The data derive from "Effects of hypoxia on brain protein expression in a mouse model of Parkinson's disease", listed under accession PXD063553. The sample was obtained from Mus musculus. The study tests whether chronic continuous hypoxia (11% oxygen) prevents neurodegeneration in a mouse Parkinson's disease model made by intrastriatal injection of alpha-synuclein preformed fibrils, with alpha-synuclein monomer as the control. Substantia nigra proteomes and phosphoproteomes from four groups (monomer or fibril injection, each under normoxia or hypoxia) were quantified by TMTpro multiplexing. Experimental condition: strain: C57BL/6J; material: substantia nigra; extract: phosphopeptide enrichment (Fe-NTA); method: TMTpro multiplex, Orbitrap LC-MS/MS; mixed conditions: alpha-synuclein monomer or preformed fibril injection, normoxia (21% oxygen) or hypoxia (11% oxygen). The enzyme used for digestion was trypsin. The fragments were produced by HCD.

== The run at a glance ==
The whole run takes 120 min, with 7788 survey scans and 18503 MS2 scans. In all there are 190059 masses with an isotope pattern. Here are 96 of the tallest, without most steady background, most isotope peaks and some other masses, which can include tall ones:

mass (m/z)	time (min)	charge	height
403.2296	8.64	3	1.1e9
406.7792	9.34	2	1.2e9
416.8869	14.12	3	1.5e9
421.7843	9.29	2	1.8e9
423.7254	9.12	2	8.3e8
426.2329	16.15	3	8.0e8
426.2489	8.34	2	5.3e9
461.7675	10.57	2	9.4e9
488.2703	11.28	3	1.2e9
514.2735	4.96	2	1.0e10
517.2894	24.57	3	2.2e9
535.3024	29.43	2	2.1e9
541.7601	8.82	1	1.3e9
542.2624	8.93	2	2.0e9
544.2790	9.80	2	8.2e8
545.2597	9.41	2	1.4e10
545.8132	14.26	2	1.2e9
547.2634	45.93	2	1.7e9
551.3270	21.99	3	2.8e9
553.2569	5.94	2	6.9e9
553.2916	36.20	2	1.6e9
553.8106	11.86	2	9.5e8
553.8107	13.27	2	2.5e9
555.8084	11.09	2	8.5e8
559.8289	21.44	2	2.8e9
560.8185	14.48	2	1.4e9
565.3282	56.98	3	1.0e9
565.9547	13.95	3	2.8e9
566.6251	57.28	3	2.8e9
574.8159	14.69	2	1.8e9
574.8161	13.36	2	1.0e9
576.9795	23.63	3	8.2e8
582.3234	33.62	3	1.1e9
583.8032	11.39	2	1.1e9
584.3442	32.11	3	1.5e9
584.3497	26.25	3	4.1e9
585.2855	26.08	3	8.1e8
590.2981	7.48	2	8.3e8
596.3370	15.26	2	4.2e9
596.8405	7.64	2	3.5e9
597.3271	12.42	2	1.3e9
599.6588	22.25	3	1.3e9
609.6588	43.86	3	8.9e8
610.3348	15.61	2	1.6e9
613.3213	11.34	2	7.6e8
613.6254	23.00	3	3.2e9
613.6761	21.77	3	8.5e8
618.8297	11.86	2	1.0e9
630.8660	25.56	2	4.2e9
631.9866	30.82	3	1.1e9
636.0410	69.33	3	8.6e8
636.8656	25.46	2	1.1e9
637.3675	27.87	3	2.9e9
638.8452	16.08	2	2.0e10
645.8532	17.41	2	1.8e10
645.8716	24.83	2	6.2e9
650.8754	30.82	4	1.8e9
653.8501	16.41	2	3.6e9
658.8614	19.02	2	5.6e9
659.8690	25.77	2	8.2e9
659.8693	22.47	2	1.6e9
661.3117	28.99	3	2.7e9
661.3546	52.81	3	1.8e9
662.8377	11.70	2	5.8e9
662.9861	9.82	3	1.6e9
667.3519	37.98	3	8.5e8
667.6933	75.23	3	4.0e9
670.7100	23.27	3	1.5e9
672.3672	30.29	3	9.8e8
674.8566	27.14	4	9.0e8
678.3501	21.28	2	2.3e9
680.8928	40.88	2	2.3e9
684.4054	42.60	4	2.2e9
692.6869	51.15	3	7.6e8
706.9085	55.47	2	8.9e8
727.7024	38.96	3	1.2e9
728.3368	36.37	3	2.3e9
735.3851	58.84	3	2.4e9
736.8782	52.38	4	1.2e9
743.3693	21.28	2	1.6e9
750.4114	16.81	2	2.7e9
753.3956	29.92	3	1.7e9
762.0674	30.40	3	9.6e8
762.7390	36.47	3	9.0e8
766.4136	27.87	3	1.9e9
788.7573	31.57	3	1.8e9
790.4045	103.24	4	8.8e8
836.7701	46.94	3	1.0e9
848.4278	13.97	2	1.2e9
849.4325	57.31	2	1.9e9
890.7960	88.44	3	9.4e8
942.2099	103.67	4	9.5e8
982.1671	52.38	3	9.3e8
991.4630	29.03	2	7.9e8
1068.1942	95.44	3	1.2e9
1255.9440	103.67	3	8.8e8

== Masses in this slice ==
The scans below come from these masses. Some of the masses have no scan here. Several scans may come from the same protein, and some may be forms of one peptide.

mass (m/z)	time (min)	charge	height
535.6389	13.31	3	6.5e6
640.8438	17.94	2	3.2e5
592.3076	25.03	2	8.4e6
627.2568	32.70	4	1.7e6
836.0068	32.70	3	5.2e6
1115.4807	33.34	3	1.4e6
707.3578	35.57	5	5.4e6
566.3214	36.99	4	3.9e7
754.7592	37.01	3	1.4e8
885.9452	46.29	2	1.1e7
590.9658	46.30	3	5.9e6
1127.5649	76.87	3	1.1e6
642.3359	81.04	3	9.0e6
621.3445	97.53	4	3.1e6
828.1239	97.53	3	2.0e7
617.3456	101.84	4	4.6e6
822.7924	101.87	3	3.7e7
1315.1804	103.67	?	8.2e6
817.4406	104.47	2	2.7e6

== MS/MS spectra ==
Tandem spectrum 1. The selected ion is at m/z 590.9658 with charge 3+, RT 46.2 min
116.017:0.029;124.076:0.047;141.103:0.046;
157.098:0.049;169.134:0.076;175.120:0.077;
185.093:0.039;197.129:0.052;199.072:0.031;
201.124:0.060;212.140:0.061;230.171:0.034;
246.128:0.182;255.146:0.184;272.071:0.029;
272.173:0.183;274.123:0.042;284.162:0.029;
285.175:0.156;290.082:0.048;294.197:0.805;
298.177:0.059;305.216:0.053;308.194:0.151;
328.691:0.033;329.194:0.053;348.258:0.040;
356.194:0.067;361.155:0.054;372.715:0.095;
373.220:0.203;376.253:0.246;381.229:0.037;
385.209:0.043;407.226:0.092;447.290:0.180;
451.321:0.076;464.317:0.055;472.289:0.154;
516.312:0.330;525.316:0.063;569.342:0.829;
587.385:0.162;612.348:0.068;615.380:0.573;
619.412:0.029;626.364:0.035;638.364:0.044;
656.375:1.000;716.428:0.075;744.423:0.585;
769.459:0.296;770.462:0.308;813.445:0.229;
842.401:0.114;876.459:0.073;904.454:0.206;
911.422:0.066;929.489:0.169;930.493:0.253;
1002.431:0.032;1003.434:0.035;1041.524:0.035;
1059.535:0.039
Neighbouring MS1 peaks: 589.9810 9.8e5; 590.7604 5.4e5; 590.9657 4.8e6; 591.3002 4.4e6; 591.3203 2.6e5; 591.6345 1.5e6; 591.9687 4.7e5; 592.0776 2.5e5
Peptide call: (+304.21)-AAS(+79.97)VEC(+57.02)ISPVTPR
Estimated confidence: confident
Next best: none in contention
Fragment assignments:
* 656.375 = y6
* 569.342 = y5
* 744.423 = b5-H3PO4
* 615.380 = b4-H3PO4
* 516.312 = b3-H3PO4
* 769.459 = y7
* 376.253 = b1
* 904.454 = b6-H3PO4
* 373.220 = y3
* 255.146 = y2-NH3
* 272.173 = y2
* 246.128 = int. C(+57.02)I-CO
* 447.290 = b2
* 929.489 = y8
* 285.175 = y5++
* 472.289 = y4
* 842.401 = b5
* 175.120 = y1
* 169.134 = int. PV-CO
* 356.194 = y3-NH3
* 201.124 = int. IS
* 298.177 = int. ISP
* 361.155 = int. C(+57.02)IS
* 305.216 = cleaved tag
* 197.129 = int. PV
* 157.098 = int. SP-CO
* 290.082 = int. EC(+57.02)
* 638.364 = y6-H2O
* 385.209 = int. SPVT
* 274.123 = int. C(+57.02)I
* 348.258 = a1
* 185.093 = int. SP
* 1003.434 = b6 isotope
* 328.691 = y6++
* 1002.431 = b6
* 272.071 = int. EC(+57.02)-H2O
* 284.162 = int. SPV

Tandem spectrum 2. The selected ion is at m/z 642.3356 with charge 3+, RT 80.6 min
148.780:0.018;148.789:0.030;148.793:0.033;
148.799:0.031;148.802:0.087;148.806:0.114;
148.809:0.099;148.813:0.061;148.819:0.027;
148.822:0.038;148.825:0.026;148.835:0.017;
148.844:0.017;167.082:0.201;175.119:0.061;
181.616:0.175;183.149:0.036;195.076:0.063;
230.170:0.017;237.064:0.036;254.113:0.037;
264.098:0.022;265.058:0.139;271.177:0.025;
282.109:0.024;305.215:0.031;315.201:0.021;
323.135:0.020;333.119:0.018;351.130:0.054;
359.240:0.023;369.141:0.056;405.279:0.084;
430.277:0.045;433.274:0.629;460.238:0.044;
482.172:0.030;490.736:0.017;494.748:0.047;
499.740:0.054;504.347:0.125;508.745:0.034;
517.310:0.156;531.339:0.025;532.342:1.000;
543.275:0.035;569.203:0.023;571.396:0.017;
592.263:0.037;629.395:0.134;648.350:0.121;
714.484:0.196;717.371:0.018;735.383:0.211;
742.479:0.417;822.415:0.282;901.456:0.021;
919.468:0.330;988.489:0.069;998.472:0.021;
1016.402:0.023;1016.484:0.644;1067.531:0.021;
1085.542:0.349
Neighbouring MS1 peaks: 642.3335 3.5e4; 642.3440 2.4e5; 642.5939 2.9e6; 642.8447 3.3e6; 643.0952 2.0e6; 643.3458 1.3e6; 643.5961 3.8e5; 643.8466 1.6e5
Peptide call: (+304.21)-QVPLPS(+79.97)PSSMSAALR
Estimated confidence: confident
Next best: none in contention
Fragment assignments:
* 532.342 = b2
* 433.274 = b1
* 742.479 = b4
* 1085.542 = y11-H3PO4
* 919.468 = y9
* 822.415 = y8
* 735.383 = y7
* 714.484 = a4
* 517.310 = y5
* 265.058 = int. PS(+79.97)
* 629.395 = b3
* 504.347 = a2
* 648.350 = y6
* 405.279 = a1
* 988.489 = y10-H3PO4
* 175.119 = y1
* 494.748 = y10-H3PO4++
* 430.277 = y4
* 460.238 = y9++
* 592.263 = y11++
* 237.064 = int. PS(+79.97)-CO
* 543.275 = y11-H3PO4++
* 305.215 = cleaved tag
* 271.177 = y2-NH3
* 359.240 = y3
* 901.456 = y9-H2O
* 717.371 = y7-H2O

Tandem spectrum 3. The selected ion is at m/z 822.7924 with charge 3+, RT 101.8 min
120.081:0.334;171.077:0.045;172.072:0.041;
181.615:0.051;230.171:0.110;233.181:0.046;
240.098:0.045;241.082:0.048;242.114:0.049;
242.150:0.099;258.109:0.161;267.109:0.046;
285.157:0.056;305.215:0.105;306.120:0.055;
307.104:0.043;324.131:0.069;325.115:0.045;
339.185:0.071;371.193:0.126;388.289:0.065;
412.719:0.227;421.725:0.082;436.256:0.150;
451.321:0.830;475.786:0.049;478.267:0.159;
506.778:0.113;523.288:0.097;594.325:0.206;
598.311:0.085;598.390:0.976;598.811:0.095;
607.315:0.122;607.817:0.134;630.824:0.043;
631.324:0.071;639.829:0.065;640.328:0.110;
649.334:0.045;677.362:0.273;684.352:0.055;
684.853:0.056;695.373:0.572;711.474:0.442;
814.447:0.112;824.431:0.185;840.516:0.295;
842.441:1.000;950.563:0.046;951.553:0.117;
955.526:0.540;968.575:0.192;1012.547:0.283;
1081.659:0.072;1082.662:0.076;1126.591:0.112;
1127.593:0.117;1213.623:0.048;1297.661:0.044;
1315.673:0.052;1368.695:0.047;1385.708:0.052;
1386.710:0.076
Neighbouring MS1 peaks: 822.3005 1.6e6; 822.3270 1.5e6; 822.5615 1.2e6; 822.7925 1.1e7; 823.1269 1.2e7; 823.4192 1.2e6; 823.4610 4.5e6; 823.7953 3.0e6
Peptide call: (+304.21)-MSATFIGNSTAIQELFK(+304.21)
Estimated confidence: probable
Next best: (+304.21)-MASTFIGNSTAIQELFK(+304.21) (unlikely)
Different peptides fit this precursor.
Fragment assignments (first sequence):
* 842.441 = b5
* 598.390 = y2
* 451.321 = y1
* 695.373 = b4
* 955.526 = b6
* 711.474 = y3
* 120.081 = Imm-F
* 840.516 = y4
* 1012.547 = b7
* 677.362 = b4-H2O
* 594.325 = b3
* 968.575 = y5
* 824.431 = b5-H2O
* 258.109 = int. QE
* 436.256 = b1
* 371.193 = int. IQE
* 951.553 = y5-NH3
* 1127.593 = b8 isotope
* 814.447 = a5
* 1126.591 = b8
* 305.215 = cleaved tag
* 242.150 = int. IQ
* 523.288 = b2
* 1386.710 = b11 isotope
* 1082.662 = y6 isotope
* 1081.659 = y6
* 285.157 = int. IGN
* 1385.708 = b11
* 475.786 = y5-H2O++
* 1213.623 = b9
* 950.563 = y5-H2O
* 240.098 = int. QE-H2O
* 172.072 = int. GN

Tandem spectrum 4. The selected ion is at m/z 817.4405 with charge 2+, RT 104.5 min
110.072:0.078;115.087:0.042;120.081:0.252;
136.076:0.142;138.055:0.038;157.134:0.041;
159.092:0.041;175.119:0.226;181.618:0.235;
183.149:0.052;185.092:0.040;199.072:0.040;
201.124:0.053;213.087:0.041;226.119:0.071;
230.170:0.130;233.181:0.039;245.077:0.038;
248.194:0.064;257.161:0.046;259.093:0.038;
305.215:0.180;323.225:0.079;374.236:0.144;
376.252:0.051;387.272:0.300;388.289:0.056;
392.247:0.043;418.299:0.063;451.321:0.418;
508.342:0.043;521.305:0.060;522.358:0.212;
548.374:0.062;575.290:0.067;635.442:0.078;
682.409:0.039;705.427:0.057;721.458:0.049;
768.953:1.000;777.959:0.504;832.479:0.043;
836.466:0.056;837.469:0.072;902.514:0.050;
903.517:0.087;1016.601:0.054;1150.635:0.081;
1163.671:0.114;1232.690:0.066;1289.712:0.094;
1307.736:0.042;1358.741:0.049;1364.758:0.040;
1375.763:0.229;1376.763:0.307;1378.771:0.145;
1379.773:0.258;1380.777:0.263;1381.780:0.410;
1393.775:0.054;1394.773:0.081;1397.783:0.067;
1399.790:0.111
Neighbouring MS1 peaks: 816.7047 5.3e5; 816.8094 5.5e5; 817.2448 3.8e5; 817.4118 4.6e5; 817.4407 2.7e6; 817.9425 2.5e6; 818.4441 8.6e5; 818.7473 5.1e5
Peptide call: (+304.21)-S(+79.97)FLAMVVDIVR
Estimated confidence: probable
Next best: none in contention
Fragment assignments:
* 387.272 = y3
* 120.081 = Imm-F
* 175.119 = y1
* 305.215 = cleaved tag
* 521.305 = b2-H3PO4
* 705.427 = b4-H3PO4
* 836.466 = b5-H3PO4
* 902.514 = y8
* 257.161 = y2-NH3

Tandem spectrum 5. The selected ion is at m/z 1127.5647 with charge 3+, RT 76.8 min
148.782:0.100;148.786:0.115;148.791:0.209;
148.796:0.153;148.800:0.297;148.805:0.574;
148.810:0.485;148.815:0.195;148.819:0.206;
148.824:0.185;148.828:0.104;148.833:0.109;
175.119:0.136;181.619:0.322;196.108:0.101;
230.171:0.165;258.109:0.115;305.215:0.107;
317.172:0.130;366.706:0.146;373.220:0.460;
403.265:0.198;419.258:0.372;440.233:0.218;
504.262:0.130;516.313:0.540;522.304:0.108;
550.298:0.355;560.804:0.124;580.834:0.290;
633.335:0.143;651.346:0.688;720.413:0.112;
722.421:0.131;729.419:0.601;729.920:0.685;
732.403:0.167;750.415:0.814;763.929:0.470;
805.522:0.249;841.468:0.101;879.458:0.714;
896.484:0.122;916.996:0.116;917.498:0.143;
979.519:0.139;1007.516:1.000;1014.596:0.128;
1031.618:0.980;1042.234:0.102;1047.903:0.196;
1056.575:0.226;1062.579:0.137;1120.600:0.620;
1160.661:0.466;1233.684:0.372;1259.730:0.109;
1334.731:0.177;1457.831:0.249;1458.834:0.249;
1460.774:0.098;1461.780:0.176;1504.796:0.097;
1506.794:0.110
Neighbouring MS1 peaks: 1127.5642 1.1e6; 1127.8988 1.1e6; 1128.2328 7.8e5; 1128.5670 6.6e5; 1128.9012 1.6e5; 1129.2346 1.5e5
Peptide call: (+304.21)-NMTVEQLLTGS(+79.97)PTS(+79.97)PTVEPEK(+304.21)PTR
Estimated confidence: likely
Next best: (+304.21)-NMTVEQLLTGSPT(+79.97)S(+79.97)PTVEPEK(+304.21)PTR (unlikely)
Localization is not certain.
Fragment assignments (first sequence):
* 1007.516 = b6
* 1031.618 = y6
* 750.415 = b4
* 879.458 = b5
* 651.346 = b3
* 729.920 = y10++ isotope
* 1120.600 = b7
* 729.419 = y10++
* 516.313 = y6++
* 763.929 = y11-H3PO4++
* 1160.661 = y7
* 373.220 = y3
* 1233.684 = b8
* 419.258 = b1
* 550.298 = b2
* 580.834 = y7++
* 1458.834 = y10 isotope
* 805.522 = y4
* 1457.831 = y10
* 403.265 = y4++
* 1334.731 = b9
* 732.403 = b4-H2O
* 633.335 = b3-H2O
* 979.519 = a6
* 175.119 = y1
* 722.421 = a4
* 1014.596 = y6-NH3
* 258.109 = int. EQ
* 720.413 = y10-H2O++
* 1259.730 = y8
* 522.304 = a2
* 305.215 = cleaved tag
* 1460.774 = b11-H3PO4

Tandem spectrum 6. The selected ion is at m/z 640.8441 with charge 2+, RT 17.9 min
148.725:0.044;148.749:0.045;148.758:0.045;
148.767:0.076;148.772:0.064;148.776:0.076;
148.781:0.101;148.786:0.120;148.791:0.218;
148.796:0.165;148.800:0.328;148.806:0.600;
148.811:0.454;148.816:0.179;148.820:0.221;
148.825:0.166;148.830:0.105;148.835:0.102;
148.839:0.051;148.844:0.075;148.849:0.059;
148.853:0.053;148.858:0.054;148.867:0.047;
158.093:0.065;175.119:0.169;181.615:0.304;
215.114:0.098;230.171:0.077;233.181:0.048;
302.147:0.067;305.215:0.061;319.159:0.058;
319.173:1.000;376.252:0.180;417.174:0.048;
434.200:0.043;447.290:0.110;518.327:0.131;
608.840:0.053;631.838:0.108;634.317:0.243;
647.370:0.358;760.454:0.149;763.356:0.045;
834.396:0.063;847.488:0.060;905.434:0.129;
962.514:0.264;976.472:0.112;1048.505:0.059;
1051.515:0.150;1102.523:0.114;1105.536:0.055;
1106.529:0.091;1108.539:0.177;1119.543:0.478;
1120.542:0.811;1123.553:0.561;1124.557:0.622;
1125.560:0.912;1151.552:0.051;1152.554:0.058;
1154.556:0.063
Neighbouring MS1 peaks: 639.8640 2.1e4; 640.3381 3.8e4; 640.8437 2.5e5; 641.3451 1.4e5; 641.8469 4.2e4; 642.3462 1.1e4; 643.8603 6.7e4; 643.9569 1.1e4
Peptide call: (+304.21)-AAAELSDSGR
Estimated confidence: confident
Next best: none in contention
Fragment assignments:
* 319.173 = y3
* 647.370 = b4
* 962.514 = b7
* 634.317 = y6
* 376.252 = b1
* 175.119 = y1
* 760.454 = b5
* 518.327 = b3
* 905.434 = y9
* 447.290 = b2
* 631.838 = p-H2O++
* 215.114 = y2-NH3
* 302.147 = y3-NH3
* 158.093 = y1-NH3
* 834.396 = y8
* 305.215 = cleaved tag
* 847.488 = b6
* 417.174 = y4-NH3
* 763.356 = y7
* 434.200 = y4

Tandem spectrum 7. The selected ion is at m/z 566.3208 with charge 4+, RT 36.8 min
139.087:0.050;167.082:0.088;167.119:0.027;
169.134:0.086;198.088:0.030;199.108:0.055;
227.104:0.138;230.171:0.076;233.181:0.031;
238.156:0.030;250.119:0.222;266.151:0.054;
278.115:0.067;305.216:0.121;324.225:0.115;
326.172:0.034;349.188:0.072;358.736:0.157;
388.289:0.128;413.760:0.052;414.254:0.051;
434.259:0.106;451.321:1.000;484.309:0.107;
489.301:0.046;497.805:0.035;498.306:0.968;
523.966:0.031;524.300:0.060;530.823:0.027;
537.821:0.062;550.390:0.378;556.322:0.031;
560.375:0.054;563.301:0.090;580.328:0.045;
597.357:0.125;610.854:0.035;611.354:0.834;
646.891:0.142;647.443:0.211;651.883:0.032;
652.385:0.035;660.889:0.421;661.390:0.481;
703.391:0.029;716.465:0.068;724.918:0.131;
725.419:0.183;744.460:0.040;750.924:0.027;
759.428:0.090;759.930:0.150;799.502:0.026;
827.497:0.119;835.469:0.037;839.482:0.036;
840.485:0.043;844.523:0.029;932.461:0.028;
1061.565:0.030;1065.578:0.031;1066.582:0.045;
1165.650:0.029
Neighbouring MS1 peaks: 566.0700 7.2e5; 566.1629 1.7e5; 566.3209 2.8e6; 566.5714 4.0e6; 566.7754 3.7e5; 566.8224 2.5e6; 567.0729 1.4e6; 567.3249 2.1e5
Peptide call: (+304.21)-EEK(+304.21)PEVQS(+79.97)PVK(+304.21)
Estimated confidence: confident
Next best: none in contention
Fragment assignments:
* 451.321 = y1
* 498.306 = b3++
* 611.354 = b5++
* 661.390 = b6++ isotope
* 660.889 = b6++
* 550.390 = y2
* 647.443 = y3
* 725.419 = b7++ isotope
* 358.736 = y4-H3PO4++
* 759.930 = b8-H3PO4++ isotope
* 227.104 = int. PE
* 724.918 = b7++
* 305.216 = cleaved tag
* 324.225 = y3++
* 434.259 = b1
* 759.428 = b8-H3PO4++
* 563.301 = b2
* 716.465 = y4-H3PO4
* 199.108 = int. PE-CO
* 489.301 = b3-H2O++
* 652.385 = b6-H2O++ isotope
* 326.172 = int. PEV
* 651.883 = b6-H2O++
* 844.523 = y5-H3PO4

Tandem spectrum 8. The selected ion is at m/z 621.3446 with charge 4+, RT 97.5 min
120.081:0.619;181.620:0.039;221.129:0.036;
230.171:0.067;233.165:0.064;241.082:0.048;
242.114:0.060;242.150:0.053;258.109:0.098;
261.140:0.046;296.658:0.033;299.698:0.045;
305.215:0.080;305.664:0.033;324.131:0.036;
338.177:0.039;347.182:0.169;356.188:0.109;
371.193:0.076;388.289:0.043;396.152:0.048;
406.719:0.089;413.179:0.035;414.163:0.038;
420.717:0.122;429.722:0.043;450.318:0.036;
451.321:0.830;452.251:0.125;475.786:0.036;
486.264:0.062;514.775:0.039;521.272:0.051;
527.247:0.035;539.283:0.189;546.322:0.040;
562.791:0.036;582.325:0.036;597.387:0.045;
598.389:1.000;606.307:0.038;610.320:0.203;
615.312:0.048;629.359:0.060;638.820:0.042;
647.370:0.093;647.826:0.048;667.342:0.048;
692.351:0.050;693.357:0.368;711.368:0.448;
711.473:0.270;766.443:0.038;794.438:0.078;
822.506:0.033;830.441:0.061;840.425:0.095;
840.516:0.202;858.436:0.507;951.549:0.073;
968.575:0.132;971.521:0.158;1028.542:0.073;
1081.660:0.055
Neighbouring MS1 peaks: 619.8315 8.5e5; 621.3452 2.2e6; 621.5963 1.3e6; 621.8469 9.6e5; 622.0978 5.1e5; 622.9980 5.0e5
Compared with scan 3, the neutral mass is about 15.99 Da heavier. Shared peaks include scan 3's y1, y2, y3, y4, y5 and y6. Moved by the same mass: scan 3's b1 to 452.251, b2 to 539.283, b3 to 610.320, b4 to 711.368, b5 to 858.436.
Peptide call: (+304.21)-M(+15.99)SATFIGNSTAIQELFK(+304.21)
Estimated confidence: confident
Next best: none in contention
Fragment assignments:
* 598.389 = y2
* 451.321 = y1
* 120.081 = Imm-F
* 858.436 = b5
* 711.368 = b4
* 693.357 = b4-H2O
* 711.473 = y3
* 610.320 = b3
* 840.516 = y4
* 539.283 = b2
* 971.521 = b6
* 968.575 = y5
* 452.251 = b1
* 258.109 = int. QE
* 840.425 = b5-H2O
* 647.370 = b4-CH4SO
* 305.215 = cleaved tag
* 794.438 = b5-CH4SO
* 371.193 = int. IQE
* 1028.542 = b7
* 951.549 = y5-NH3
* 830.441 = a5
* 1081.660 = y6
* 242.150 = int. IQ
* 521.272 = b2-H2O
* 299.698 = y2++
* 546.322 = b3-CH4SO
* 475.786 = y5-H2O++
* 582.325 = a3
* 822.506 = y4-H2O

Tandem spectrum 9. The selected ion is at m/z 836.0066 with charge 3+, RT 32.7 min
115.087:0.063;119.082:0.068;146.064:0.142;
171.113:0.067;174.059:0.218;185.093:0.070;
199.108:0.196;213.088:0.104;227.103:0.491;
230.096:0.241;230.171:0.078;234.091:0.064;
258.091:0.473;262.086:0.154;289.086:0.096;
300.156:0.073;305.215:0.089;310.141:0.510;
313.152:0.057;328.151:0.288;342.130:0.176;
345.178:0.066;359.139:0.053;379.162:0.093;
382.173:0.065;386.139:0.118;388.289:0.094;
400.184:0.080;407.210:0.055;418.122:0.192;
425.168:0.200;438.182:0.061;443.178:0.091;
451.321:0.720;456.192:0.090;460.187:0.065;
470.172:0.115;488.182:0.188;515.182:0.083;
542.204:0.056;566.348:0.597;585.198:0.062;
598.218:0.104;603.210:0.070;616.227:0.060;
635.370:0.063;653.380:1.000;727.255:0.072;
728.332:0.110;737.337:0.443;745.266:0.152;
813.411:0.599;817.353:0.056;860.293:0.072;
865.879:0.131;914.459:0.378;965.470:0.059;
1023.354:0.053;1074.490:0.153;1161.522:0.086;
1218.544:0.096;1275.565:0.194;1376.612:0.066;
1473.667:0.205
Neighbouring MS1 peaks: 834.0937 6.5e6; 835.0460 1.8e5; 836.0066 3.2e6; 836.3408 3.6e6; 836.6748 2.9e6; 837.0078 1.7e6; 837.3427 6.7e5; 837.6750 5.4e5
Peptide call: (+42.01)-MDPETC(+57.02)PC(+57.02)PTGGSC(+57.02)TC(+57.02)SDK(+304.21)
Estimated confidence: confident
Next best: none in contention
Fragment assignments:
* 653.380 = y3
* 451.321 = y1
* 813.411 = y4
* 566.348 = y2
* 310.141 = int. PET-H2O
* 227.103 = int. PE
* 258.091 = int. C(+57.02)P
* 737.337 = y11++
* 914.459 = y5
* 328.151 = int. PET
* 230.096 = int. C(+57.02)P-CO
* 174.059 = b1
* 1473.667 = y11
* 199.108 = int. PT
* 1275.565 = y9
* 418.122 = int. C(+57.02)PC(+57.02)
* 488.182 = int. PETC(+57.02)
* 342.130 = int. DPE
* 262.086 = int. TC(+57.02)
* 1074.490 = y6
* 745.266 = int. PETC(+57.02)PC(+57.02)
* 146.064 = a1
* 865.879 = y13++
* 386.139 = b3
* 728.332 = y11-H2O++
* 213.088 = int. DP
* 598.218 = b5-H2O
* 1218.544 = y8
* 289.086 = b2
* 443.178 = int. DPET
* 456.192 = int. PC(+57.02)PT
* 305.215 = cleaved tag
* 1161.522 = y7
* 515.182 = b4
* 400.184 = int. PTGGS
* 185.093 = int. DP-CO
* 171.113 = int. PT-CO
* 1376.612 = y10
* 234.091 = int. TC(+57.02)-CO
* 635.370 = y3-H2O
* 616.227 = b5
* 313.152 = int. PTGG
* 817.353 = y12++
* 407.210 = y4++
* 359.139 = int. TC(+57.02)P

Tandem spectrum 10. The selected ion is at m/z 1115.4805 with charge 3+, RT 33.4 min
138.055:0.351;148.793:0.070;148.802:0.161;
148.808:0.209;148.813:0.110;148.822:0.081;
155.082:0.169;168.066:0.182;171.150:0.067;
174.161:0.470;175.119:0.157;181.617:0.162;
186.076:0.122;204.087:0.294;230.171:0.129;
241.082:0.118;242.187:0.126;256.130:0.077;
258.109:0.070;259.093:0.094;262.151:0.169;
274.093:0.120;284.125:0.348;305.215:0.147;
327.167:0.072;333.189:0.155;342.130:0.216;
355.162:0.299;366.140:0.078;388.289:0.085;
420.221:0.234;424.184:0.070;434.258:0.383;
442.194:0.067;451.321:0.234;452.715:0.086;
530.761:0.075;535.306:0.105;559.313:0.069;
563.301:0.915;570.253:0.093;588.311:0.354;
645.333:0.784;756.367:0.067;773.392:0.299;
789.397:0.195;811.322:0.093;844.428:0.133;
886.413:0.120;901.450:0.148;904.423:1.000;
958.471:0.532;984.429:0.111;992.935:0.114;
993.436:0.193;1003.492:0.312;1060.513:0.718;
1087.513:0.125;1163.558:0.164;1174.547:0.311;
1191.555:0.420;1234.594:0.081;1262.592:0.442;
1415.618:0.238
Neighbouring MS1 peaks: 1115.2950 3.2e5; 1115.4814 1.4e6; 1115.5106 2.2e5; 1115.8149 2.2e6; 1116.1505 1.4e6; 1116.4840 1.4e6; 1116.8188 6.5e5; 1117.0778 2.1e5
Peptide call: (+304.21)-EEPEDVGMAPGEASQGS(+79.97)DSEGGAQGPASASR
Estimated confidence: likely
Next best: (+304.21)-EEPEDVGMAPGEAS(+79.97)QGSDSEGGAQGPASASR (unlikely)
Localization is not certain.
Fragment assignments (first sequence):
* 904.423 = b5
* 563.301 = b2
* 645.333 = y7
* 1060.513 = b7
* 958.471 = y11
* 1262.592 = b9
* 1191.555 = b8
* 434.258 = b1
* 588.311 = y6
* 284.125 = int. PGE
* 1003.492 = b6
* 1174.547 = y13
* 773.392 = y8
* 355.162 = int. APGE
* 1415.618 = y16-H3PO4
* 420.221 = y4
* 342.130 = int. PED
* 789.397 = b4
* 993.436 = y22-H3PO4++ isotope
* 155.082 = int. PG
* 262.151 = y2
* 1163.558 = a8
* 175.119 = y1
* 333.189 = y3
* 901.450 = y10
* 305.215 = cleaved tag
* 844.428 = y9
* 1087.513 = y12
* 886.413 = b5-H2O
* 992.935 = y22-H3PO4++
* 535.306 = a2
* 570.253 = int. PGEASQ
* 1234.594 = a9
* 256.130 = int. PAS
* 327.167 = int. PASA
* 258.109 = int. GEA
* 756.367 = y8-NH3
* 442.194 = int. PGEAS

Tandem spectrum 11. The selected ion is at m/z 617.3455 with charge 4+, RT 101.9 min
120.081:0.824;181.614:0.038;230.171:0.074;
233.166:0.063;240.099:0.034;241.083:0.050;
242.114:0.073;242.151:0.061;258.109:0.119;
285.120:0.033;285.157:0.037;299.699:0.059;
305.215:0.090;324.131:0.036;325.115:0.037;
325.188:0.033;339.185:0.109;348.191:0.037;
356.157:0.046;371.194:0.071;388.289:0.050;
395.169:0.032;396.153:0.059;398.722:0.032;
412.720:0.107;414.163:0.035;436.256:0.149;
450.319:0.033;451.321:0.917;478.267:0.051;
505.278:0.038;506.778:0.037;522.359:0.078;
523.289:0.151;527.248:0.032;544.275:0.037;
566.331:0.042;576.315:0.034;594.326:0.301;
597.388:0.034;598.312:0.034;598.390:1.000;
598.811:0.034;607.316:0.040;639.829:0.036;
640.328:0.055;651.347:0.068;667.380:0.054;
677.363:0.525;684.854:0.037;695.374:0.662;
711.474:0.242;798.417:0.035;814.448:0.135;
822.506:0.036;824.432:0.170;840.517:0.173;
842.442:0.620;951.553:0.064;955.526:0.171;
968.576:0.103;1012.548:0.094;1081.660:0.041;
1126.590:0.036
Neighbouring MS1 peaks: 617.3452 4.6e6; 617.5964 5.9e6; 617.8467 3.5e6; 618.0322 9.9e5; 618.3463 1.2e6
Same neutral mass as scan 3, at another charge and at about the same time. The peaks in common include scan 3's b7, b8, y1, y2, y3, y4, y5 and y6.
Peptide call: (+304.21)-MSATFIGNSTAIQELFK(+304.21)
Estimated confidence: probable
Next best: none in contention
Fragment assignments:
* 598.390 = y2
* 451.321 = y1
* 120.081 = Imm-F
* 695.374 = b4
* 842.442 = b5
* 677.363 = b4-H2O
* 594.326 = b3
* 711.474 = y3
* 840.517 = y4
* 955.526 = b6
* 824.432 = b5-H2O
* 523.289 = b2
* 436.256 = b1
* 814.448 = a5
* 258.109 = int. QE
* 968.576 = y5
* 1012.548 = b7
* 305.215 = cleaved tag
* 371.194 = int. IQE
* 951.553 = y5-NH3
* 242.151 = int. IQ
* 299.699 = y2++
* 667.380 = a4
* 566.331 = a3
* 1081.660 = y6
* 505.278 = b2-H2O
* 285.157 = int. IGN
* 1126.590 = b8
* 822.506 = y4-H2O
* 240.099 = int. QE-H2O
* 576.315 = b3-H2O

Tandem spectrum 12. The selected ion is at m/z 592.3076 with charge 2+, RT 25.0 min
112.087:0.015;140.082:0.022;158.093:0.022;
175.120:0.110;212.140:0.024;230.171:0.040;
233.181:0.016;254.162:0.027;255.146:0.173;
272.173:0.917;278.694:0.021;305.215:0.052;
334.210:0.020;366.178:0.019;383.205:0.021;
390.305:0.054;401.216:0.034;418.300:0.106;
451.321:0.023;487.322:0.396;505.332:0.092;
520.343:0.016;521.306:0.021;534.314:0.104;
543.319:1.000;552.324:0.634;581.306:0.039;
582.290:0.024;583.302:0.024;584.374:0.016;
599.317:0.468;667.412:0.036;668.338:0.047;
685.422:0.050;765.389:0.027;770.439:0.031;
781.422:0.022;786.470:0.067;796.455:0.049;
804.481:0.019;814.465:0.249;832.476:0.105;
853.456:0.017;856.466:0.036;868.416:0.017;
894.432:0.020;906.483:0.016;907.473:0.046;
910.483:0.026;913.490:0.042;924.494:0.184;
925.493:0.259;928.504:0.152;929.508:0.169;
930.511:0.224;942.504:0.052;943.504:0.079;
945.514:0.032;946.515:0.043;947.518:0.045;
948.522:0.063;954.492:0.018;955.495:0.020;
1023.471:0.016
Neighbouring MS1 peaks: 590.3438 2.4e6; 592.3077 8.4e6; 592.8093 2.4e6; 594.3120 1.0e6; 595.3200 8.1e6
Peptide call: (+304.21)-LS(+79.97)PTEPR
Estimated confidence: confident
Next best: none in contention
Fragment assignments:
* 543.319 = p-H3PO4++
* 272.173 = y2
* 599.317 = y5
* 487.322 = b2-H3PO4
* 814.465 = b5-H3PO4
* 255.146 = y2-NH3
* 175.120 = y1
* 418.300 = b1
* 390.305 = a1
* 305.215 = cleaved tag
* 685.422 = b4-H3PO4
* 668.338 = y6-H3PO4
* 581.306 = y5-H2O
* 401.216 = y3
* 254.162 = y2-H2O
* 765.389 = b4-H2O
* 582.290 = y5-NH3
* 583.302 = p-H2O++
* 158.093 = y1-NH3
* 383.205 = y3-H2O
* 894.432 = b5-H2O
* 584.374 = b3-H3PO4
* 112.087 = Imm-R-NH3

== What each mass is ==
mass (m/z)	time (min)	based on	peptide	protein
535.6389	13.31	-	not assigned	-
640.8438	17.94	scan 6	(+304.21)-AAAELSDSGR	Ube2o
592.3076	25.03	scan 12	(+304.21)-LS(+79.97)PTEPR	Scamp3
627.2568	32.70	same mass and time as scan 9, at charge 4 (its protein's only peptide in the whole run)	(+42.01)-MDPETC(+57.02)PC(+57.02)PTGGSC(+57.02)TC(+57.02)SDK(+304.21)	Mt3 (rests on one peptide)
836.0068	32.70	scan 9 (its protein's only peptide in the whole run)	(+42.01)-MDPETC(+57.02)PC(+57.02)PTGGSC(+57.02)TC(+57.02)SDK(+304.21)	Mt3 (rests on one peptide)
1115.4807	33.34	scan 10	(+304.21)-EEPEDVGMAPGEASQGS(+79.97)DSEGGAQGPASASR (site uncertain)	Ube2o
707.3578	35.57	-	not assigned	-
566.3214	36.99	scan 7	(+304.21)-EEK(+304.21)PEVQS(+79.97)PVK(+304.21)	Ube2o
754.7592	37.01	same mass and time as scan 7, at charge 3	(+304.21)-EEK(+304.21)PEVQS(+79.97)PVK(+304.21)	Ube2o
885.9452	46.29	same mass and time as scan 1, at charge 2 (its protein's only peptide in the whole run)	(+304.21)-AAS(+79.97)VEC(+57.02)ISPVTPR	Shc3 (rests on one peptide)
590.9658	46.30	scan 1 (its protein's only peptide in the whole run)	(+304.21)-AAS(+79.97)VEC(+57.02)ISPVTPR	Shc3 (rests on one peptide)
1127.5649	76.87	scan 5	(+304.21)-NMTVEQLLTGS(+79.97)PTS(+79.97)PTVEPEK(+304.21)PTR (site uncertain)	Ube2o
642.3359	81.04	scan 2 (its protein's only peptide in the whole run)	(+304.21)-QVPLPS(+79.97)PSSMSAALR	Doc2a (rests on one peptide)
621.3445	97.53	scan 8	(+304.21)-M(+15.99)SATFIGNSTAIQELFK(+304.21)	Tubb4b (or a close relative)
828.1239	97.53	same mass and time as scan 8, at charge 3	(+304.21)-M(+15.99)SATFIGNSTAIQELFK(+304.21)	Tubb4b (or a close relative)
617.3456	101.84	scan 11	(+304.21)-MSATFIGNSTAIQELFK(+304.21)	Tubb4b (or a close relative)
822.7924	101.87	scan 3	(+304.21)-MSATFIGNSTAIQELFK(+304.21)	Tubb4b (or a close relative)
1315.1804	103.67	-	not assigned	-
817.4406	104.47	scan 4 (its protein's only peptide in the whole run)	(+304.21)-S(+79.97)FLAMVVDIVR	Pdxk (rests on one peptide)

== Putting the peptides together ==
- Scans 5, 6, 7 and 10: 4 peptides of (E3-independent) E2 ubiquitin-conjugating enzyme UBE2O (Ube2o, Q6ZPJ3). These scans cover residues 823-846, 886-896 and 1170-1210 of its 1288 residues.